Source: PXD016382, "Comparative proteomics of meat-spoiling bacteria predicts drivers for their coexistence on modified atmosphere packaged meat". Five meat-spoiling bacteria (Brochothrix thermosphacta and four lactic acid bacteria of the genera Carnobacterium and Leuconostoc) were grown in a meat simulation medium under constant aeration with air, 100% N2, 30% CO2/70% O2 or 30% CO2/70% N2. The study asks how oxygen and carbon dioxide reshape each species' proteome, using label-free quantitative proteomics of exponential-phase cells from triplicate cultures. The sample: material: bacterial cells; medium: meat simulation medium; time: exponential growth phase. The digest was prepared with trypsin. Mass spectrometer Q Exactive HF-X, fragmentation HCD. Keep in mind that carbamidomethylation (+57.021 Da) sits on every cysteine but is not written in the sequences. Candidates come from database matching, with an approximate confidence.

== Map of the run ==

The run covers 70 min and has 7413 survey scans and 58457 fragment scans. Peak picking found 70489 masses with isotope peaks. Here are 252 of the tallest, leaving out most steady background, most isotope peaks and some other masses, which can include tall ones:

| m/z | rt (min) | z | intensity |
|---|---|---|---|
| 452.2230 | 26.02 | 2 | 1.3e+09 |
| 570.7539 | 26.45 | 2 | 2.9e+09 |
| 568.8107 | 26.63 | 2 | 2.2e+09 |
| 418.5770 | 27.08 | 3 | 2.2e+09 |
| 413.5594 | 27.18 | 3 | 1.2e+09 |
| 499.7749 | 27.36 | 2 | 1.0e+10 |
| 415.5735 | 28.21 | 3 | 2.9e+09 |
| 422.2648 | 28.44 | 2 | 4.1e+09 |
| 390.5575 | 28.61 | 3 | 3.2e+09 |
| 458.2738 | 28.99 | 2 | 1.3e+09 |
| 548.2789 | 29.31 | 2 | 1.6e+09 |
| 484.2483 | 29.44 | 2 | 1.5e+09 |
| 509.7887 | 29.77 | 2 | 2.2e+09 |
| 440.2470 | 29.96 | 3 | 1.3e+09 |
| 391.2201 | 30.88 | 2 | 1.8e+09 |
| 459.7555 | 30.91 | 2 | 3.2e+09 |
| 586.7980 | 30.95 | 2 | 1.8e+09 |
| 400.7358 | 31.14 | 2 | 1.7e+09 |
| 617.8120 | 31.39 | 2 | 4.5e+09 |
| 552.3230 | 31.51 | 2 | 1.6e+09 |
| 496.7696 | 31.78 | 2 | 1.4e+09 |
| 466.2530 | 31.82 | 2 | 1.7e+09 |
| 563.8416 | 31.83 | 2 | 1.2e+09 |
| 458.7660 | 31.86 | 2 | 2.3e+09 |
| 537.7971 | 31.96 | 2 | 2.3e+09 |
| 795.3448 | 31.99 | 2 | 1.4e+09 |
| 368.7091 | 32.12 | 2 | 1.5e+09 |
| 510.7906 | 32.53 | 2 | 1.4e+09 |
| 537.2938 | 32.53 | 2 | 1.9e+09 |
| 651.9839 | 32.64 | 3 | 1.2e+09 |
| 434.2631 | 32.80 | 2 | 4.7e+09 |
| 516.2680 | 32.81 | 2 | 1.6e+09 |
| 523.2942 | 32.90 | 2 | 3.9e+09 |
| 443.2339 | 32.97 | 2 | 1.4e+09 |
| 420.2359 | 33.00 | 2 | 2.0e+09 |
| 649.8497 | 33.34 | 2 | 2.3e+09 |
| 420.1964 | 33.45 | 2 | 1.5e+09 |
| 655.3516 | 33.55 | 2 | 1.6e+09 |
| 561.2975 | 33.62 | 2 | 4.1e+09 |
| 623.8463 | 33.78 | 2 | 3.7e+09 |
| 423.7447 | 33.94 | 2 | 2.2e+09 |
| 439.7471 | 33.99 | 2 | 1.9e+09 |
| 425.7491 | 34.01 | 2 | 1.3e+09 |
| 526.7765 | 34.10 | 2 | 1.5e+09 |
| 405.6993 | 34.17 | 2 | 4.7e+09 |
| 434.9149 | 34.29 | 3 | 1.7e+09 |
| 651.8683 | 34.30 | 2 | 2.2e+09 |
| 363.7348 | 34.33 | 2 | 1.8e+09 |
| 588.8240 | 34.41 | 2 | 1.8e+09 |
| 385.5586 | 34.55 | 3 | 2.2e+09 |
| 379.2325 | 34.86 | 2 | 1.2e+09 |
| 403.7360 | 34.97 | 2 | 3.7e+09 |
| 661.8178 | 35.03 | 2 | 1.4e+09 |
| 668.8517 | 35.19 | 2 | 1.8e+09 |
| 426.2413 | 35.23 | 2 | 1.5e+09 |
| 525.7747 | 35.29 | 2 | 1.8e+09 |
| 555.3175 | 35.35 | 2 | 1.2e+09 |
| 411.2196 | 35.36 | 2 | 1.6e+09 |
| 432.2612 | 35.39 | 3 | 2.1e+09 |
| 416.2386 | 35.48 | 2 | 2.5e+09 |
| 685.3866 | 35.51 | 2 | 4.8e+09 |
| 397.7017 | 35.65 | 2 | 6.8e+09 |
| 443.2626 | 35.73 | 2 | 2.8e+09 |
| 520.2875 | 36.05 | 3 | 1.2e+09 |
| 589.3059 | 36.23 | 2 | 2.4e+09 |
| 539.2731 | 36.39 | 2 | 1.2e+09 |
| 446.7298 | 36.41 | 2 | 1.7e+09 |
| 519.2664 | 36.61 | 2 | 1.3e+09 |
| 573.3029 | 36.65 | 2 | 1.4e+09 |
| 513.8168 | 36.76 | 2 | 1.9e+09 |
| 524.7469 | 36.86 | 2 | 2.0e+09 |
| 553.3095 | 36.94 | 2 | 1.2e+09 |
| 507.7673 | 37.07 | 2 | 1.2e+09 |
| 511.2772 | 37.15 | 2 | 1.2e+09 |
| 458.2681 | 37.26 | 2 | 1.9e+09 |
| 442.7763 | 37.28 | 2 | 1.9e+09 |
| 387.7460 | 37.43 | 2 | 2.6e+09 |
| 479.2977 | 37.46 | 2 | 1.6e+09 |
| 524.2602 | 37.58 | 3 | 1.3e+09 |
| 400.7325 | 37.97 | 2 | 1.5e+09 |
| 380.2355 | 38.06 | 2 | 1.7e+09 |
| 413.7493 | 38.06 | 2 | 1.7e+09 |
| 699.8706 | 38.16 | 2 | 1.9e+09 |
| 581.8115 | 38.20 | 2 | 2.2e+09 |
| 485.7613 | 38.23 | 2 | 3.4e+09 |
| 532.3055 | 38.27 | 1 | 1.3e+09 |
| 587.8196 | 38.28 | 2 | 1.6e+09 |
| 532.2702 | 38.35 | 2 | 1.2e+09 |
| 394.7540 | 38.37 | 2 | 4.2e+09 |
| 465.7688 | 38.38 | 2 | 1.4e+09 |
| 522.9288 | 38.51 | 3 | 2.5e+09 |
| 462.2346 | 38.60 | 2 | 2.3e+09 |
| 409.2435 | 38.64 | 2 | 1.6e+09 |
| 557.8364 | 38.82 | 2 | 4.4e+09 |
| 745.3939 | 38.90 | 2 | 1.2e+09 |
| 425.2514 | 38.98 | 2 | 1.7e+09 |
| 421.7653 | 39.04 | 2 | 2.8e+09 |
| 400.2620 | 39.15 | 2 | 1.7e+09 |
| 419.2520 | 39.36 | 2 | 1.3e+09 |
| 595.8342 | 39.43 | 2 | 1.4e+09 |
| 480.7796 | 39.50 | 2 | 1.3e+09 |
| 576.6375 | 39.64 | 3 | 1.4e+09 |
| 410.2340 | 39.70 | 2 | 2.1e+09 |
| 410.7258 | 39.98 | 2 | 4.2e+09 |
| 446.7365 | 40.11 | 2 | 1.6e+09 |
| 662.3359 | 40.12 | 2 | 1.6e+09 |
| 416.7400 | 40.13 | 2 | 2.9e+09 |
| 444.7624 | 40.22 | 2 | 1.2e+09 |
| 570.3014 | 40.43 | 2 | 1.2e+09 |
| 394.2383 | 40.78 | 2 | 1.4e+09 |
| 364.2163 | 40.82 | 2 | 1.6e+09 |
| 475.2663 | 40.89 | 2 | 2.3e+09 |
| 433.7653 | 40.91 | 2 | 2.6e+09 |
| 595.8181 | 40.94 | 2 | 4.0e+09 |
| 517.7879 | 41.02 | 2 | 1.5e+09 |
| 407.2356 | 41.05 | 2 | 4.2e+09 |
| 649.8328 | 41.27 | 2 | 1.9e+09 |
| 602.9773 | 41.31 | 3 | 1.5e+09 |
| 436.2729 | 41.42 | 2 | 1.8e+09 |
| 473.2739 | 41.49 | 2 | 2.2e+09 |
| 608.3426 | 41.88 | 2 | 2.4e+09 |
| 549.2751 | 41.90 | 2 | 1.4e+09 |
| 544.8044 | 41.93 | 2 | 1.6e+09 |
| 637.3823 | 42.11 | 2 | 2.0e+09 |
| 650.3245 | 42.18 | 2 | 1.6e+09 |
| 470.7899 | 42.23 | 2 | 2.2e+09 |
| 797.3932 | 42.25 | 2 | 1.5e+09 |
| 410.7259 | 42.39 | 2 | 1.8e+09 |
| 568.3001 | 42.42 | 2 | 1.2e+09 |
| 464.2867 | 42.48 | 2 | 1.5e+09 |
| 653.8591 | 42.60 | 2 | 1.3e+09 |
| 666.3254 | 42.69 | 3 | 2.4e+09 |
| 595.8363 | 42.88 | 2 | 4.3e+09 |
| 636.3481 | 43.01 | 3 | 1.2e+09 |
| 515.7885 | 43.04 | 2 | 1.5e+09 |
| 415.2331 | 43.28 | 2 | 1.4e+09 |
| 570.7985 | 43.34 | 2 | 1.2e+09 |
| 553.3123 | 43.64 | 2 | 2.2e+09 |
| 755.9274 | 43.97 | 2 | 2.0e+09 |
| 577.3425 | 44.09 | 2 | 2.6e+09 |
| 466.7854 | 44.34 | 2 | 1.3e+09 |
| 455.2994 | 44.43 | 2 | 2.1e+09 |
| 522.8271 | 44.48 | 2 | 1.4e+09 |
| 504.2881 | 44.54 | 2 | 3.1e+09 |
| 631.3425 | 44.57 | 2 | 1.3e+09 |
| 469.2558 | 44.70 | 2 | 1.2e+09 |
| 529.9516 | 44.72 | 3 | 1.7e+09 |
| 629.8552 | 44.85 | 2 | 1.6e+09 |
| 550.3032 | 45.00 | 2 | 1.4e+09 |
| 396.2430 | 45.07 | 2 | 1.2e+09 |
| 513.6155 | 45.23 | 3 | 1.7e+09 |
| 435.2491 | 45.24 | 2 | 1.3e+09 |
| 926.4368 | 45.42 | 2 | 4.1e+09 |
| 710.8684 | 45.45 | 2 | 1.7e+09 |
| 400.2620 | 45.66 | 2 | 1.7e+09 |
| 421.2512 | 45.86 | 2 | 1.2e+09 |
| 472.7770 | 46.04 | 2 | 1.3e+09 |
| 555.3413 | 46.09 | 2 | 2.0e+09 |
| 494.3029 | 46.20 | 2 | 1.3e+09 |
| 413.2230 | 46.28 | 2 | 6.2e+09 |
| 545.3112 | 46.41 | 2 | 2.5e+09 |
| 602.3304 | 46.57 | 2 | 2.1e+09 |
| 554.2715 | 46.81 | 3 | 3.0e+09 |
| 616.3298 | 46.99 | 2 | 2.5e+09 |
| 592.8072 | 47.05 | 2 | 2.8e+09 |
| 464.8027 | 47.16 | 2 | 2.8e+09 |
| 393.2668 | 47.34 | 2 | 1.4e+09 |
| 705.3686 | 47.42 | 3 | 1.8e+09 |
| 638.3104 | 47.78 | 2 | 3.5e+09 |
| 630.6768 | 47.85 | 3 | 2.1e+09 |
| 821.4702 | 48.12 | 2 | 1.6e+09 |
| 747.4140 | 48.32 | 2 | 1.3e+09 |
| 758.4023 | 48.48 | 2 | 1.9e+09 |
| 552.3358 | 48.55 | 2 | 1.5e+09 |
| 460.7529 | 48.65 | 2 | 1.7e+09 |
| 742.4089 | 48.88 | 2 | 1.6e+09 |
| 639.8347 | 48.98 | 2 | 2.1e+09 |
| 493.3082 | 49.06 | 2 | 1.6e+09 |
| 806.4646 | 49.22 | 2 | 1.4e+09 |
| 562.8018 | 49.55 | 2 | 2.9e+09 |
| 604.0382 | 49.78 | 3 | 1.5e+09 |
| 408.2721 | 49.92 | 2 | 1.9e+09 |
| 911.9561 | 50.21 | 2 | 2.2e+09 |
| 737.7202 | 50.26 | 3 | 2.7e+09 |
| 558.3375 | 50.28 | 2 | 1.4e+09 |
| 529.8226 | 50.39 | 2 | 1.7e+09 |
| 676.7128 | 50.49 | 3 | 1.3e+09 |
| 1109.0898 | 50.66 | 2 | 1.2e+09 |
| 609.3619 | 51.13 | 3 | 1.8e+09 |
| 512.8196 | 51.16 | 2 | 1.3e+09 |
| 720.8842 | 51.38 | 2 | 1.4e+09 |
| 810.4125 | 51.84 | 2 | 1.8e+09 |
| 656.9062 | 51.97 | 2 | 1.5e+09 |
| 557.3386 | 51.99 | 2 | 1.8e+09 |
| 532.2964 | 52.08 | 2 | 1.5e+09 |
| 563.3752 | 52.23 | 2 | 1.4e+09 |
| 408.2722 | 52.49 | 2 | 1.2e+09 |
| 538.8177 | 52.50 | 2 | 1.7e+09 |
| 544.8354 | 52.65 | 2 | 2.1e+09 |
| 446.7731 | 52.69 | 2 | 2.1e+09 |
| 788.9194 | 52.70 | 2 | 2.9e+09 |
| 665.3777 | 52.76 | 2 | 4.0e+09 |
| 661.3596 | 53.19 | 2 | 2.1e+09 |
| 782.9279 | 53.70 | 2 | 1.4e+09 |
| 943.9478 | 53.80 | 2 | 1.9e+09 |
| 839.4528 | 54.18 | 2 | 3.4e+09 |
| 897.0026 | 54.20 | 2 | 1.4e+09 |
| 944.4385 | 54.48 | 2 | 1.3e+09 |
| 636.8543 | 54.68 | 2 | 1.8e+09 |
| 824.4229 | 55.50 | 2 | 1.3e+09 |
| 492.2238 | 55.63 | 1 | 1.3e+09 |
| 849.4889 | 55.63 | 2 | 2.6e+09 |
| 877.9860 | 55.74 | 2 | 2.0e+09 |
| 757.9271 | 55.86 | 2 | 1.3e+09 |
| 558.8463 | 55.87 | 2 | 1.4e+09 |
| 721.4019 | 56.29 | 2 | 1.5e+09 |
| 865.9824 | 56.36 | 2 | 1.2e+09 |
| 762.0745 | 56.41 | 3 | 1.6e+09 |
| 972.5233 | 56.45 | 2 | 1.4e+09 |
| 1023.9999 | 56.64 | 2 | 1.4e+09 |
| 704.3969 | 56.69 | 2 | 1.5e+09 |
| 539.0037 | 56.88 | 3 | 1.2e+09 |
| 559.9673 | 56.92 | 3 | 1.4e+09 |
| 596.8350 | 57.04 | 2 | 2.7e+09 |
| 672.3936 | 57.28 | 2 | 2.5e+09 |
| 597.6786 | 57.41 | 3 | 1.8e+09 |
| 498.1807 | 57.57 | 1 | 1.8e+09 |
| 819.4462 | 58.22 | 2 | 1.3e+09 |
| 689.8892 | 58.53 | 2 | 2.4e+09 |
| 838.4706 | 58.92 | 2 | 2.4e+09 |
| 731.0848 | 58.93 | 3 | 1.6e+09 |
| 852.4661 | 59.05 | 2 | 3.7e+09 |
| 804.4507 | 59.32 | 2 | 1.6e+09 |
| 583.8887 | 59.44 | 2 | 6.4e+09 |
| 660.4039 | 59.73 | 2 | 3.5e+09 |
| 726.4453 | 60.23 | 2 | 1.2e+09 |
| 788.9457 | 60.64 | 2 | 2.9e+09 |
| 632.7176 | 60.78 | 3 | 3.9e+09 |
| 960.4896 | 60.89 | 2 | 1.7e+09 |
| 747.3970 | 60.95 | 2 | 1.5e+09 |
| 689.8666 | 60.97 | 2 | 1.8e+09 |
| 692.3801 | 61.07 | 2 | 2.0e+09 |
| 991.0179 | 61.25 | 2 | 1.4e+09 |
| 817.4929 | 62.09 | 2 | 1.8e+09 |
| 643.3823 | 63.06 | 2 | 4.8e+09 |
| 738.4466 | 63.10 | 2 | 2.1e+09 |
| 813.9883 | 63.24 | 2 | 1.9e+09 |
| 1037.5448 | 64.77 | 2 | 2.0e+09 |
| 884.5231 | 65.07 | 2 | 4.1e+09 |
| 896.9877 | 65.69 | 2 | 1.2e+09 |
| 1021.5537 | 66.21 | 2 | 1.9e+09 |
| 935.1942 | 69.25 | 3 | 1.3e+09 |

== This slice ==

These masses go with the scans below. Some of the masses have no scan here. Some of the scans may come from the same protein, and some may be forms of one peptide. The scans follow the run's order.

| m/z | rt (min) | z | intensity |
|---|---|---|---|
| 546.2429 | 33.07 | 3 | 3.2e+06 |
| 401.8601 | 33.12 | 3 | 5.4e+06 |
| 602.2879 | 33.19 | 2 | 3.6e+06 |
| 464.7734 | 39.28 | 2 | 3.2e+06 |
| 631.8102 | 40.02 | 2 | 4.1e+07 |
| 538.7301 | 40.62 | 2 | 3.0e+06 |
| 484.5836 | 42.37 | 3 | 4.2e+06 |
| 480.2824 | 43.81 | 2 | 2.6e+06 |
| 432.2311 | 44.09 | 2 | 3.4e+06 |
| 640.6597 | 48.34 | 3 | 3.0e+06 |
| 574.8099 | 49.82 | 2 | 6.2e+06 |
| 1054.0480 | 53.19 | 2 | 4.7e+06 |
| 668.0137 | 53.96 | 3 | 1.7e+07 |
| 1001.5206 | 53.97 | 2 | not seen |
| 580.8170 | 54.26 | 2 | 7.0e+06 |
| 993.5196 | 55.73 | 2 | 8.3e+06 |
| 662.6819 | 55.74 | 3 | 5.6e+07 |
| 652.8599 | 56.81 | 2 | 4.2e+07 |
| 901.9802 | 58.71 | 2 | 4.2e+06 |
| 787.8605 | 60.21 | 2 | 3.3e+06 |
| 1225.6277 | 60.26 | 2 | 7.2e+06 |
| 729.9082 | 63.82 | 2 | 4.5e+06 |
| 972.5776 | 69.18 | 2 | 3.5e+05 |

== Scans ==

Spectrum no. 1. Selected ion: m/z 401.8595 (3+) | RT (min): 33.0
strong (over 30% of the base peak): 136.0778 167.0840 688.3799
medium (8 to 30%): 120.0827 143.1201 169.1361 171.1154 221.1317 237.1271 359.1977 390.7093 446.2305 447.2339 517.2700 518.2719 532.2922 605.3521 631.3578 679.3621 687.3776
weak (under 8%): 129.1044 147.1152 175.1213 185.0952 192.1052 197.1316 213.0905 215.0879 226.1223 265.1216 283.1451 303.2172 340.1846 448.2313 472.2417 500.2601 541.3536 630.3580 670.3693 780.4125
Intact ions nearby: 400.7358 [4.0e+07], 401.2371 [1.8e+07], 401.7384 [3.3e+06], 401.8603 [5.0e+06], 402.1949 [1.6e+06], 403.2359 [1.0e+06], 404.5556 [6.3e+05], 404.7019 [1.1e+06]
Ranked matches:
1. EMYTFNDRK [99%]
Source protein: Histidine--tRNA ligase (hisS, A0A1D2L7L8)
Peak labels:
mz,ion
147.1152,y1
303.2172,y2
532.2922,y4
679.3621,y5
340.1846,y5^2
780.4125,y6
390.7093,y6^2
472.2417,y7^2
129.1044,y1-H2O
120.0827,F immonium
136.0778,Y immonium

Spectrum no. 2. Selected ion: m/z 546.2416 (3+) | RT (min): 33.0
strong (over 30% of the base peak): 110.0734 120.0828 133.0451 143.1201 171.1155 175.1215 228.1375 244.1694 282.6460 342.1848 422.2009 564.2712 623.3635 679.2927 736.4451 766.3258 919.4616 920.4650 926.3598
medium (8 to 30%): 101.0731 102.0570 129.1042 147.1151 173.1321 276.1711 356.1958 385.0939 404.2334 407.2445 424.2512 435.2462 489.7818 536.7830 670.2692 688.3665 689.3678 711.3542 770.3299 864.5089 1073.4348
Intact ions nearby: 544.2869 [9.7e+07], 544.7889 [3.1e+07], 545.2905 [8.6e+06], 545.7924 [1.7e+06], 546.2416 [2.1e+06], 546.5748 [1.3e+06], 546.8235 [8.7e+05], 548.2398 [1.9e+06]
Ranked matches:
1. PSIHEFCSDCQTR [99%]
Source protein: Histidine--tRNA ligase (hisS, A0A1D2L7L8)
Peak labels:
mz,ion
175.1215,y1
276.1711,y2
404.2334,y3
564.2712,y4
679.2927,y5
766.3258,y6
926.3598,y7
670.2692,y10^2
770.3299,y12^2
435.2462,b4
282.6460,b5^2
711.3542,b6
407.2445,a4
101.0731,Q immonium
102.0570,E immonium
110.0734,H immonium
120.0828,F immonium
133.0451,C(cam) immonium

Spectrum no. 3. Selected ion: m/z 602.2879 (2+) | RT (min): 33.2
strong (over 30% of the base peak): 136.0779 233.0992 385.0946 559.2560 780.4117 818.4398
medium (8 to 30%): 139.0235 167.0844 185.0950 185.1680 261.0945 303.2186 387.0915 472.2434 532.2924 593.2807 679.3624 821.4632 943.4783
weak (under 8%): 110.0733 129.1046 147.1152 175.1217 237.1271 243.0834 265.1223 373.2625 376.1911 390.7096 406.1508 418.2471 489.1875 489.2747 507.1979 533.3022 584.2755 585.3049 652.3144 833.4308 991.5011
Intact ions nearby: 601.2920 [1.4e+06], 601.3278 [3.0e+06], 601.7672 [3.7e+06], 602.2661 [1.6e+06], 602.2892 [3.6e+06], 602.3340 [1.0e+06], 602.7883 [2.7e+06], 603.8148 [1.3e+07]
Same neutral mass as scan 1, in a different charge state and at about the same time. The peaks in common include that scan's y1, y2, y4, y5, y6, y6^2 and y7^2.
Ranked matches:
1. EMYTFNDRK [99%]
Source protein: Histidine--tRNA ligase (hisS, A0A1D2L7L8)
Peak labels:
mz,ion
147.1152,y1
303.2186,y2
418.2471,y3
532.2924,y4
679.3624,y5
780.4117,y6
390.7096,y6^2
943.4783,y7
472.2434,y7^2
261.0945,b2
129.1046,y1-H2O
243.0834,b2-H2O
406.1508,b3-H2O
507.1979,b4-H2O
233.0992,a2
593.2807,parent-H2O^2
237.1271,int(YT-CO)
265.1223,int(YT)
136.0779,Y immonium

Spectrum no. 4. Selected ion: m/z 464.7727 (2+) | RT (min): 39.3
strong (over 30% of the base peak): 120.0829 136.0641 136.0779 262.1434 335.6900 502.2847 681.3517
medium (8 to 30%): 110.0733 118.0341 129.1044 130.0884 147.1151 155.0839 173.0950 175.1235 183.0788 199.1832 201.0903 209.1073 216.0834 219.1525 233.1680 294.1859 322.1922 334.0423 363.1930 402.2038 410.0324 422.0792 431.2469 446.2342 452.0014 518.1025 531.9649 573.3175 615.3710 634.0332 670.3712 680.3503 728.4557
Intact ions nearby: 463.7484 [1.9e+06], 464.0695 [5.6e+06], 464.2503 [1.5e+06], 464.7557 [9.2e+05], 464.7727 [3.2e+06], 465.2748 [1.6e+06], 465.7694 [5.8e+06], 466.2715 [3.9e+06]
Ranked matches:
1. EALIAHFK [99%]
Source protein: Histidine--tRNA ligase (hisS, A0A1D2L7L8)
Peak labels:
mz,ion
147.1151,y1
294.1859,y2
431.2469,y3
502.2847,y4
615.3710,y5
728.4557,y6
201.0903,b2
129.1044,y1-H2O
130.0884,y1-NH3
183.0788,b2-H2O
173.0950,a2
322.1922,int(IAH)
110.0733,H immonium
120.0829,F immonium

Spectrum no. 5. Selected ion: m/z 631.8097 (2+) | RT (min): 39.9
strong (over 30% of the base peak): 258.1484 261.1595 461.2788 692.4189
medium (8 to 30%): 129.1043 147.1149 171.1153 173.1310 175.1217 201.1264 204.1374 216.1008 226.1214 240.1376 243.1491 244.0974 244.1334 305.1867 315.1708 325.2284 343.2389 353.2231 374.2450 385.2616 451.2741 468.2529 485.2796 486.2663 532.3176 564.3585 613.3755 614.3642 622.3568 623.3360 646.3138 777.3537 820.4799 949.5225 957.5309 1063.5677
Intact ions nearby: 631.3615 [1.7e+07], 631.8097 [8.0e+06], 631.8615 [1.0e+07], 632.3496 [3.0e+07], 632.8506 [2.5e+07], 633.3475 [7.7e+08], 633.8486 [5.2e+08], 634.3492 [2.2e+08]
Ranked matches:
1. GTVDIMPGESEK [90%]
Source protein: Histidine--tRNA ligase (hisS, A0A1D2L7L8)
Peak labels:
mz,ion
147.1149,y1
646.3138,y6
777.3537,y7
258.1484,b3
240.1376,b3-H2O
468.2529,b5-H2O

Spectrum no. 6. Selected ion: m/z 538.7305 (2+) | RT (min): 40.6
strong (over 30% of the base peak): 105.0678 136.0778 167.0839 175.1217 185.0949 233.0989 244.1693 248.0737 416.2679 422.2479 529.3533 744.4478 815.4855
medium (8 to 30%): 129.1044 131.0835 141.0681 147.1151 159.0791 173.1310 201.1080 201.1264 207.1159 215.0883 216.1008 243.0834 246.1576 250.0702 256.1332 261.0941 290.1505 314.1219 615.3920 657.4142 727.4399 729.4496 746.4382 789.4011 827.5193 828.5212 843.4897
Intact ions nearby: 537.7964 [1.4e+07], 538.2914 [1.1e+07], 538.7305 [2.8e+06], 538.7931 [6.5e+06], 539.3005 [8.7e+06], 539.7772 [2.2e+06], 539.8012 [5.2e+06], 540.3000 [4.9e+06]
Ranked matches: no reliable match

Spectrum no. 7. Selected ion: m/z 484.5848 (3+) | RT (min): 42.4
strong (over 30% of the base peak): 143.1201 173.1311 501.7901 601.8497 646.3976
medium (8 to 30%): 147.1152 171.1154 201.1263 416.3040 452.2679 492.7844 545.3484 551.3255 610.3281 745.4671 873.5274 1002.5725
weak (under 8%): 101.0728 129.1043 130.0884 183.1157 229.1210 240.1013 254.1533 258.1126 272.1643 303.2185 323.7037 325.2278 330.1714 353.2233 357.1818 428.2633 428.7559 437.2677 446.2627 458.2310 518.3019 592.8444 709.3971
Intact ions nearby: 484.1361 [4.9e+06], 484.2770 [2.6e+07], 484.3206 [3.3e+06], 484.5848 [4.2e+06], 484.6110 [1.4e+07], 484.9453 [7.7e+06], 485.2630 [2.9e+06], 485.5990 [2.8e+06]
Ranked matches:
1. ITDDHYGLYIGGK [60%]
Source protein: Putative aldehyde dehydrogenase AldA (BTBSAS_90104, A0A1D2JTI4), if the peptide is right
Peak labels:
mz,ion
147.1152,y1
330.1714,b3
130.0884,y1-NH3

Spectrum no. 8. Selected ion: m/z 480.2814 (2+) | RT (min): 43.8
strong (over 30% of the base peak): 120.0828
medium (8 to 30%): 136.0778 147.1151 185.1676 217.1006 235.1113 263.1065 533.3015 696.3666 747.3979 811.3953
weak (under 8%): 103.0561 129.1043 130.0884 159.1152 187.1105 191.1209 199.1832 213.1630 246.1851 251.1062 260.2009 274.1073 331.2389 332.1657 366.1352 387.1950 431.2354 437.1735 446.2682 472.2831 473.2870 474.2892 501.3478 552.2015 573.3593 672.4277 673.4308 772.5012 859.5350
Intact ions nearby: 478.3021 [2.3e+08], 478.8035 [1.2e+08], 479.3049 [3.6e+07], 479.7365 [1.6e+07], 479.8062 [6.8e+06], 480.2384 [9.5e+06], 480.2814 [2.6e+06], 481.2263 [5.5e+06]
Ranked matches:
1. GEVTVVEVK [30%]
2. LVIN[Deamidated]SLGDK [5%]
The evidence is split between these peptides.
Source protein: DNA topoisomerase 4 subunit A (parC, A0A1D2L5Y2), if the peptide is right
Peak labels for the leading candidate:
mz,ion
147.1151,y1
246.1851,y2
474.2892,y4
573.3593,y5
387.1950,b4
129.1043,y1-H2O
130.0884,y1-NH3
696.3666,b7-H2O

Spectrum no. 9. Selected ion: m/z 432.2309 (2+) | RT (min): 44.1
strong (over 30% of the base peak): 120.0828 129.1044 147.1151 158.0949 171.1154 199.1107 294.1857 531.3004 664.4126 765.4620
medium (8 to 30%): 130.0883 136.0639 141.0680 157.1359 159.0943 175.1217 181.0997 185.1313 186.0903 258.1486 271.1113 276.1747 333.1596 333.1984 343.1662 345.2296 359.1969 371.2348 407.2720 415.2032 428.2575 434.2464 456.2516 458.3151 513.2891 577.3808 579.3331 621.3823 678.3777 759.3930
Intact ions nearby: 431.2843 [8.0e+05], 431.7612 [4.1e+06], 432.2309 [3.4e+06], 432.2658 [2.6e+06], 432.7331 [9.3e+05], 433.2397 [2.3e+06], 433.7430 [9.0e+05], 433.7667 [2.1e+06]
Ranked matches:
1. NAFPTWK [99%]
Source protein: Putative aldehyde dehydrogenase AldA (BTBSAS_90104, A0A1D2JTI4)
Peak labels:
mz,ion
147.1151,y1
333.1984,y2
434.2464,y3
531.3004,y4
678.3777,y5
186.0903,b2
333.1596,b3
129.1044,y1-H2O
130.0883,y1-NH3
513.2891,y4-H2O
158.0949,a2
120.0828,F immonium
159.0943,W immonium

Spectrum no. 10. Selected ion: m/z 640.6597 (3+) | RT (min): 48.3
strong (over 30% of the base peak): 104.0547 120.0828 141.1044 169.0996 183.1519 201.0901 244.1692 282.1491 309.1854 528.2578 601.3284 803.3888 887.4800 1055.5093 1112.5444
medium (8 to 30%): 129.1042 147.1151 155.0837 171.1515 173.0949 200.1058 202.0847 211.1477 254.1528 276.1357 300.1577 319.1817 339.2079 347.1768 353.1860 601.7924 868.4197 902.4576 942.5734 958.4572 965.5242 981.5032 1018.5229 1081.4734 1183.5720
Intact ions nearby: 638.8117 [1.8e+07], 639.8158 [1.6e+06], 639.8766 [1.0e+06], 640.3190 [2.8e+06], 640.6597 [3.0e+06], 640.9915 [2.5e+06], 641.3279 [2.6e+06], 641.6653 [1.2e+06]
Ranked matches:
1. KVCGVLTEMVSDPEEVK [90%]
Source protein: Bifunctional ligase/repressor BirA (birA, A0A1D2KUW8)
Peak labels:
mz,ion
147.1151,y1
601.3284,y5
803.3888,y7
902.4576,y8
887.4800,b8
1018.5229,b9
129.1042,y1-H2O
211.1477,b2-NH3
104.0547,M immonium

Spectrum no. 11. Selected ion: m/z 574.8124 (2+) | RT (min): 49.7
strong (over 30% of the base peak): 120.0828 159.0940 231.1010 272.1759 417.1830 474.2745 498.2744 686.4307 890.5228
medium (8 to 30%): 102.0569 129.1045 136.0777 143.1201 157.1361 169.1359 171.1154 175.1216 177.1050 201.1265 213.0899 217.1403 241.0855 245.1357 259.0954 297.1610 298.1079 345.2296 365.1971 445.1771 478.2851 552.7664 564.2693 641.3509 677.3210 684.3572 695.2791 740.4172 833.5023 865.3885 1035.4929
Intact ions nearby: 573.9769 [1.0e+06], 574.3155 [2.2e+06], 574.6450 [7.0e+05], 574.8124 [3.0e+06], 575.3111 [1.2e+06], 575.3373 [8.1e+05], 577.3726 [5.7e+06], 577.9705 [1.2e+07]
Ranked matches:
1. EEGFLVEAVR [99%]
Source protein: Bifunctional ligase/repressor BirA (birA, A0A1D2KUW8)
Peak labels:
mz,ion
175.1216,y1
345.2296,y3
474.2745,y4
686.4307,y6
833.5023,y7
890.5228,y8
259.0954,b2
241.0855,b2-H2O
298.1079,b3-H2O
445.1771,b4-H2O
102.0569,a1
231.1010,a2
143.1201,int(AV-CO)
171.1154,int(AV)
120.0828,F immonium

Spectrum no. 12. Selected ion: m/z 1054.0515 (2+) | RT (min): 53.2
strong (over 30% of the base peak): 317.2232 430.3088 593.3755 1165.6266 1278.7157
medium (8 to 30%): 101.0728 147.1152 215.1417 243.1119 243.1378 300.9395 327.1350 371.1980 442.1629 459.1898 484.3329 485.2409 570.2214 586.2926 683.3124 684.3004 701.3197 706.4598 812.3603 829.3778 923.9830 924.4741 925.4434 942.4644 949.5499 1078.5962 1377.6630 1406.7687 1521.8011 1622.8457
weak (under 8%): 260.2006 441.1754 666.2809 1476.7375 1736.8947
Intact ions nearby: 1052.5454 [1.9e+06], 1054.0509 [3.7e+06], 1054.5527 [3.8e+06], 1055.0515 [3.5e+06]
Ranked matches:
1. LEQNTDQISENELYLGLK [99%]
Source protein: Bifunctional ligase/repressor BirA (birA, A0A1D2KUW8)
Peak labels:
mz,ion
147.1152,y1
260.2006,y2
317.2232,y3
430.3088,y4
593.3755,y5
706.4598,y6
949.5499,y8
1078.5962,y9
1165.6266,y10
1278.7157,y11
1406.7687,y12
1521.8011,y13
1622.8457,y14
1736.8947,y15
243.1378,b2
371.1980,b3
485.2409,b4
586.2926,b5
701.3197,b6
829.3778,b7
942.4644,b8
923.9830,y16-H2O^2
924.4741,y16-NH3^2
683.3124,b6-H2O
684.3004,b6-NH3
812.3603,b7-NH3
925.4434,b8-NH3
215.1417,a2
243.1119,int(QN)
459.1898,int(QNTD)
101.0728,Q immonium

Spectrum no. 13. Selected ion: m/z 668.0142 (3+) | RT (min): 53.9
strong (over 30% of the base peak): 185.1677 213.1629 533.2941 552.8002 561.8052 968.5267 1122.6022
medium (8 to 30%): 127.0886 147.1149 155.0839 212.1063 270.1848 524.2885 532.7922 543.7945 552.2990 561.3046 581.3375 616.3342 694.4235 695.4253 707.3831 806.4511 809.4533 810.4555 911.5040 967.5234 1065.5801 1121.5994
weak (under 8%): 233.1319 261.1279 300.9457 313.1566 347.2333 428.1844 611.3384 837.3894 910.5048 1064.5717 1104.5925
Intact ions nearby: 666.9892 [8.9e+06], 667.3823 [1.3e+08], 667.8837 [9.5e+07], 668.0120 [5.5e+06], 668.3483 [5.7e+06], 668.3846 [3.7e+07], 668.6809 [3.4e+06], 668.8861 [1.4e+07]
Ranked matches:
1. HLDVIEVPYVEDATM[Oxidation]VR [60%]
Source protein: Histidine--tRNA ligase (hisS, A0A1D2L7L8), if the peptide is right
Peak labels:
mz,ion
837.3894,y7
707.3831,b6
806.4511,b7

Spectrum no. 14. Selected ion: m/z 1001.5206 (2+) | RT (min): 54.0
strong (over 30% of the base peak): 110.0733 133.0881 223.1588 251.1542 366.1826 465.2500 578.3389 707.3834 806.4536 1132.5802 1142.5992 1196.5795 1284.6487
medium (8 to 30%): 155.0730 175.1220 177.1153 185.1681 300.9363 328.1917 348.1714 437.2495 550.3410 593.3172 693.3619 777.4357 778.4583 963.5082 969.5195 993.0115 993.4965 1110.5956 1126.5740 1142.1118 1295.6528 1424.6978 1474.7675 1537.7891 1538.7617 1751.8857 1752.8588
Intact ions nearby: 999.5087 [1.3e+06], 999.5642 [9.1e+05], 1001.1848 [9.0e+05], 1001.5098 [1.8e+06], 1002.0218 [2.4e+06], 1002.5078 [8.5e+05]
Ranked matches:
1. HLDVIEVPYVEDATM[Oxidation]VR [99%]
Source protein: Histidine--tRNA ligase (hisS, A0A1D2L7L8)
Peak labels:
mz,ion
175.1220,y1
593.3172,y5
1196.5795,y10
1295.6528,y11
1424.6978,y12
1537.7891,y13
1751.8857,y15
251.1542,b2
366.1826,b3
465.2500,b4
578.3389,b5
707.3834,b6
806.4536,b7
1132.5802,y10-CH4SO
348.1714,b3-H2O
223.1588,a2
550.3410,a5
778.4583,a7
969.5195,parent-CH4SO^2
993.0115,parent-NH3^2
328.1917,int(LDV)
110.0733,H immonium

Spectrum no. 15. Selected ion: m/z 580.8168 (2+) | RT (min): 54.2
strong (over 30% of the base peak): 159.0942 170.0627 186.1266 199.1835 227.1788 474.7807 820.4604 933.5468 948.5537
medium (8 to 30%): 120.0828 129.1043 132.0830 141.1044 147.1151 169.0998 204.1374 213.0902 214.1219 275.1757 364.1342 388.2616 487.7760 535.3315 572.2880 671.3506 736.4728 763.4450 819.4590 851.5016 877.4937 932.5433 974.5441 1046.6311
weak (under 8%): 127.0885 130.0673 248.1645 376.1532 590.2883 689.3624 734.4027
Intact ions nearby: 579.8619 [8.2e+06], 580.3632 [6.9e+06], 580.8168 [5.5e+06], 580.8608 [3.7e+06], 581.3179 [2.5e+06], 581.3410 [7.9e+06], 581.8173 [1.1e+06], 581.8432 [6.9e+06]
Ranked matches:
1. WPNDIFIAGK [99%]
Source protein: Bifunctional ligase/repressor BirA (birA, A0A1D2KUW8)
Peak labels:
mz,ion
147.1151,y1
204.1374,y2
275.1757,y3
388.2616,y4
535.3315,y5
763.4450,y7
877.4937,y8
974.5441,y9
487.7760,y9^2
129.1043,y1-H2O
186.1266,y2-H2O
120.0828,F immonium
159.0942,W immonium

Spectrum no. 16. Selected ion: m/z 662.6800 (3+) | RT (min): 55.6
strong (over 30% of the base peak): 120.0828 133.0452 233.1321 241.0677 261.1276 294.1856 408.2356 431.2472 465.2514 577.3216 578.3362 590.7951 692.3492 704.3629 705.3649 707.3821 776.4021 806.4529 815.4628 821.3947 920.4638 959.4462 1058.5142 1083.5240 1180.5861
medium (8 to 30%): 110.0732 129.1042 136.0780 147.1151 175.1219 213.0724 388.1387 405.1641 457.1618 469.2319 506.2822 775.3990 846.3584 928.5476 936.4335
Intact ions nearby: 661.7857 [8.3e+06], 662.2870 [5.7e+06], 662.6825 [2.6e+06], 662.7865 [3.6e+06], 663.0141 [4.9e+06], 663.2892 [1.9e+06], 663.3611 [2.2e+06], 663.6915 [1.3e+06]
Against scan 14, this peptide measures about 16.01 Da lighter. Recurring here: that scan's b4, b5, b6, b7 and y1. Moved by the same mass: that scan's y5 to 577.3216, y10 to 1180.5861.
Ranked matches:
1. HLDVIEVPYVEDATMVR [99%]
Source protein: Histidine--tRNA ligase (hisS, A0A1D2L7L8)
Peak labels:
mz,ion
175.1219,y1
506.2822,y4
577.3216,y5
692.3492,y6
821.3947,y7
920.4638,y8
1083.5240,y9
1180.5861,y10
590.7951,y10^2
465.2514,b4
233.1321,b4^2
578.3362,b5
707.3821,b6
806.4529,b7
705.3649,b12^2
261.1276,int(PY)
110.0732,H immonium
136.0780,Y immonium

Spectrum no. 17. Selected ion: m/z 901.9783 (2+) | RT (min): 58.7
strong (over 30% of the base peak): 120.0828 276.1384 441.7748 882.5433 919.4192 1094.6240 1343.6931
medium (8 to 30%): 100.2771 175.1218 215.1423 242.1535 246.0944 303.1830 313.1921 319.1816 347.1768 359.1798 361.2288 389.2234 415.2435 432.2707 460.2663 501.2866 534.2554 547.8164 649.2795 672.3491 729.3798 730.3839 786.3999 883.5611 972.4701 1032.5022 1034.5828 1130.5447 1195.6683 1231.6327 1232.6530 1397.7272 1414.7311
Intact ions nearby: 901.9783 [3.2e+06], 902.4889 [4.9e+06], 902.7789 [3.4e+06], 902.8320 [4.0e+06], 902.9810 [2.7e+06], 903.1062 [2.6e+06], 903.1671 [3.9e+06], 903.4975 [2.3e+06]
Ranked matches:
1. GAFLAPTLLGNVDNNMR [99%]
Source protein: Putative aldehyde dehydrogenase AldA (BTBSAS_90104, A0A1D2JTI4)
Peak labels:
mz,ion
175.1218,y1
534.2554,y4
649.2795,y5
919.4192,y8
1032.5022,y9
1343.6931,y12
672.3491,y12^2
1414.7311,y13
276.1384,b3
389.2234,b4
460.2663,b5
361.2288,a4
215.1423,int(TL)
120.0828,F immonium
Probable second peptide in the scan: NMITGAAQMDGGILVVSAADGPMPQTR [z=3] - b2 246.0944, b3 359.1798, y4 501.2866, y6 729.3798, y7 786.3999, y9 972.4701, y11 1130.5447

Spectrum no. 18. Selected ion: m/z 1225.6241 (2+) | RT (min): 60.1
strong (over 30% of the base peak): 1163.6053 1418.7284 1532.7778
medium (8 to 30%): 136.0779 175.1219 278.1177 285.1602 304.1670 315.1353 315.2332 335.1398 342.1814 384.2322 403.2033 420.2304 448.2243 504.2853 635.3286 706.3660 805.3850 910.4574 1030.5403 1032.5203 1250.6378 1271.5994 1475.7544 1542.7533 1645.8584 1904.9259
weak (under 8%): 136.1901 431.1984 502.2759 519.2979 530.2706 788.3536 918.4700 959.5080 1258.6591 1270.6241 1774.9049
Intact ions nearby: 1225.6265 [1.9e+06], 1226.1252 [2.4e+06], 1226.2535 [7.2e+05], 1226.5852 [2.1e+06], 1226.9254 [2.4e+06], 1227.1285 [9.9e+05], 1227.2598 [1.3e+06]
Ranked matches:
1. YNGLVEELGGPASPGVGFAMSIER [99%]
Source protein: Histidine--tRNA ligase (hisS, A0A1D2L7L8)
Peak labels:
mz,ion
175.1219,y1
304.1670,y2
504.2853,y4
635.3286,y5
706.3660,y6
910.4574,y8
1163.6053,y11
1250.6378,y12
1418.7284,y14
1475.7544,y15
1532.7778,y16
1645.8584,y17
1774.9049,y18
278.1177,b2
335.1398,b3
448.2243,b4
805.3850,b7
918.4700,b8
1032.5203,b10
431.1984,b4-NH3
530.2706,b5-NH3
788.3536,b7-NH3
1270.6241,b13-NH3
420.2304,a4
285.1602,int(NGL)
384.2322,int(NGLV)
136.0779,Y immonium

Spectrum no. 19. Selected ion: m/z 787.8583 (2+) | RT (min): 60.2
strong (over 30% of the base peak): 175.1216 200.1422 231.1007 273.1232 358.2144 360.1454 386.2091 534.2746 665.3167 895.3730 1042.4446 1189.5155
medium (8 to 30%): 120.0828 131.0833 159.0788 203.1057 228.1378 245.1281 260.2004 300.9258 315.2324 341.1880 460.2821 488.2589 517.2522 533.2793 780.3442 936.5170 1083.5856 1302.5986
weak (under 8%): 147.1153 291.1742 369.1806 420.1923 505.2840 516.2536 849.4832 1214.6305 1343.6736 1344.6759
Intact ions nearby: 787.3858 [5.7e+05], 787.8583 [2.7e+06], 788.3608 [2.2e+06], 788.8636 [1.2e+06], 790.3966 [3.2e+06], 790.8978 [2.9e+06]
Ranked matches:
1. SANIFFDDMPFDR [90%]
Source protein: Putative aldehyde dehydrogenase AldA (BTBSAS_90104, A0A1D2JTI4)
Peak labels:
mz,ion
175.1216,y1
534.2746,y4
665.3167,y5
780.3442,y6
895.3730,y7
1042.4446,y8
1189.5155,y9
1302.5986,y10
159.0788,b2
273.1232,b3
386.2091,b4
533.2793,b5
420.1923,y3-NH3
517.2522,y4-NH3
369.1806,b4-NH3
516.2536,b5-NH3
131.0833,a2
245.1281,a3
358.2144,a4
505.2840,a5
200.1422,int(NI-CO)
228.1378,int(NI)
120.0828,F immonium
Probable second peptide in the scan: TEEMFSFEIAELK [z=2] - y1 147.1153, b2 231.1007, y2 260.2004, b3 360.1454, y4 460.2821, y7 849.4832, y8 936.5170, y9 1083.5856, y10 1214.6305, y11 1343.6736

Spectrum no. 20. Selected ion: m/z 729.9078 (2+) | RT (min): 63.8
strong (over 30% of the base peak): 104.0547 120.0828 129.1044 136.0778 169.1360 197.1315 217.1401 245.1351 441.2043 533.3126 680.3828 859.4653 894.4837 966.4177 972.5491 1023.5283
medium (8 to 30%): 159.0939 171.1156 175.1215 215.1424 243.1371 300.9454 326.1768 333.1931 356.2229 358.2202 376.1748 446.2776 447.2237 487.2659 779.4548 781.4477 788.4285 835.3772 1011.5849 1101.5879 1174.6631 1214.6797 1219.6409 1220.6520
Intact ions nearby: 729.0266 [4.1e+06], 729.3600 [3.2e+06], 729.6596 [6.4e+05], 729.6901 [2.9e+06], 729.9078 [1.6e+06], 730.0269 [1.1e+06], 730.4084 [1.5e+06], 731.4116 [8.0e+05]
Ranked matches:
1. MLLEIADLIDANK [99%]
Source protein: Putative aldehyde dehydrogenase AldA (BTBSAS_90104, A0A1D2JTI4)
Peak labels:
mz,ion
447.2237,y4
788.4285,y7
859.4653,y8
972.5491,y9
1101.5879,y10
1214.6797,y11
245.1351,b2
358.2202,b3
487.2659,b4
129.1044,y1-H2O
217.1401,a2
356.2229,int(LLE)
104.0547,M immonium

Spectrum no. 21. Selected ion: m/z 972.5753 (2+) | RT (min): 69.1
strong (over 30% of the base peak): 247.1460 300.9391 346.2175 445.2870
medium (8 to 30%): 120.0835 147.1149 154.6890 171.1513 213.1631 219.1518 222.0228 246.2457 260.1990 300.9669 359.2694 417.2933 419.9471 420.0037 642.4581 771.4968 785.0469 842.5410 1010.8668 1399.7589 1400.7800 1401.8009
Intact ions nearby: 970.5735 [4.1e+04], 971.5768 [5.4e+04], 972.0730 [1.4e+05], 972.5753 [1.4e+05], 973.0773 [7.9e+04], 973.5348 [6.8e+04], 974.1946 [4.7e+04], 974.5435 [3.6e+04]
Ranked matches:
1. FVVVVGEEELAEGLIVIK with an M+1 precursor [99%]
Source protein: Histidine--tRNA ligase (hisS, A0A1D2L7L8)
Peak labels:
mz,ion
147.1149,y1
260.1990,y2
359.2694,y3
642.4581,y6
771.4968,y7
842.5410,y8
1399.7589,y13
247.1460,b2
346.2175,b3
445.2870,b4
219.1518,a2
213.1631,int(IV)
120.0835,F immonium

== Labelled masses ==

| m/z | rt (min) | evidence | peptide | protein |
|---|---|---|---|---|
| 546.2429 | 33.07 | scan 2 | PSIHEFCSDCQTR | hisS |
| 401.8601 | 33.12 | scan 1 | EMYTFNDRK | hisS |
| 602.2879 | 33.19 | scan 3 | EMYTFNDRK | hisS |
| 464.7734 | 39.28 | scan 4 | EALIAHFK | hisS |
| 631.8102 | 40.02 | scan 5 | GTVDIMPGESEK | hisS |
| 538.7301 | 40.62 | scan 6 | no label | - |
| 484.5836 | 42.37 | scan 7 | ITDDHYGLYIGGK (uncertain) | Putative aldehyde dehydrogenase AldA (A0A1D2JTI4), if the peptide is right |
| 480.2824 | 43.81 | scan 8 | GEVTVVEVK (only a guess) | parC, if the peptide is right |
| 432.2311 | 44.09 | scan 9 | NAFPTWK | Putative aldehyde dehydrogenase AldA (A0A1D2JTI4) |
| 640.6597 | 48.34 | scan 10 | KVCGVLTEMVSDPEEVK | birA |
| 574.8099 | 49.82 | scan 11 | EEGFLVEAVR | birA |
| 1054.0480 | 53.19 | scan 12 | LEQNTDQISENELYLGLK | birA |
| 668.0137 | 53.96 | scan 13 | HLDVIEVPYVEDATM[Oxidation]VR (uncertain) | hisS, if the peptide is right |
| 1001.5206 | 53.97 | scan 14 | HLDVIEVPYVEDATM[Oxidation]VR | hisS |
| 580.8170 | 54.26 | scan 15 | WPNDIFIAGK | birA |
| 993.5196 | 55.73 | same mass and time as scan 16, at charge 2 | HLDVIEVPYVEDATMVR | hisS |
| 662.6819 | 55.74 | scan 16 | HLDVIEVPYVEDATMVR | hisS |
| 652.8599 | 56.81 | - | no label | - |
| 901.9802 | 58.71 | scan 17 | GAFLAPTLLGNVDNNMR | Putative aldehyde dehydrogenase AldA (A0A1D2JTI4) |
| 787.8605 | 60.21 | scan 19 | SANIFFDDMPFDR | Putative aldehyde dehydrogenase AldA (A0A1D2JTI4) |
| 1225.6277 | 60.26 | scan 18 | YNGLVEELGGPASPGVGFAMSIER | hisS |
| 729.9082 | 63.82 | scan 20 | MLLEIADLIDANK | Putative aldehyde dehydrogenase AldA (A0A1D2JTI4) |
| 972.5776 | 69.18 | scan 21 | FVVVVGEEELAEGLIVIK with an M+1 precursor | hisS |

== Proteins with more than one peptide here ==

- Scans 1, 2, 3, 4, 5, 14, 16, 18 and 21: 7 peptides of Histidine--tRNA ligase (hisS, A0A1D2L7L8). These scans cover residues 8-19, 64-72, 178-198, 242-258, 289-312 and 382-399 of its 428 residues. Scan 13 may belong here too.
- Scans 9, 17, 19 and 20: 4 peptides of Putative aldehyde dehydrogenase AldA (BTBSAS_90104, A0A1D2JTI4). These scans cover residues 57-63, 73-85, 257-269 and 366-382 of its 491 residues. Scan 7 may belong here too.
- Scans 10, 11, 12 and 15: 4 peptides of Bifunctional ligase/repressor BirA (birA, A0A1D2KUW8). These scans cover residues 46-55, 61-78 and 179-205 of its 323 residues.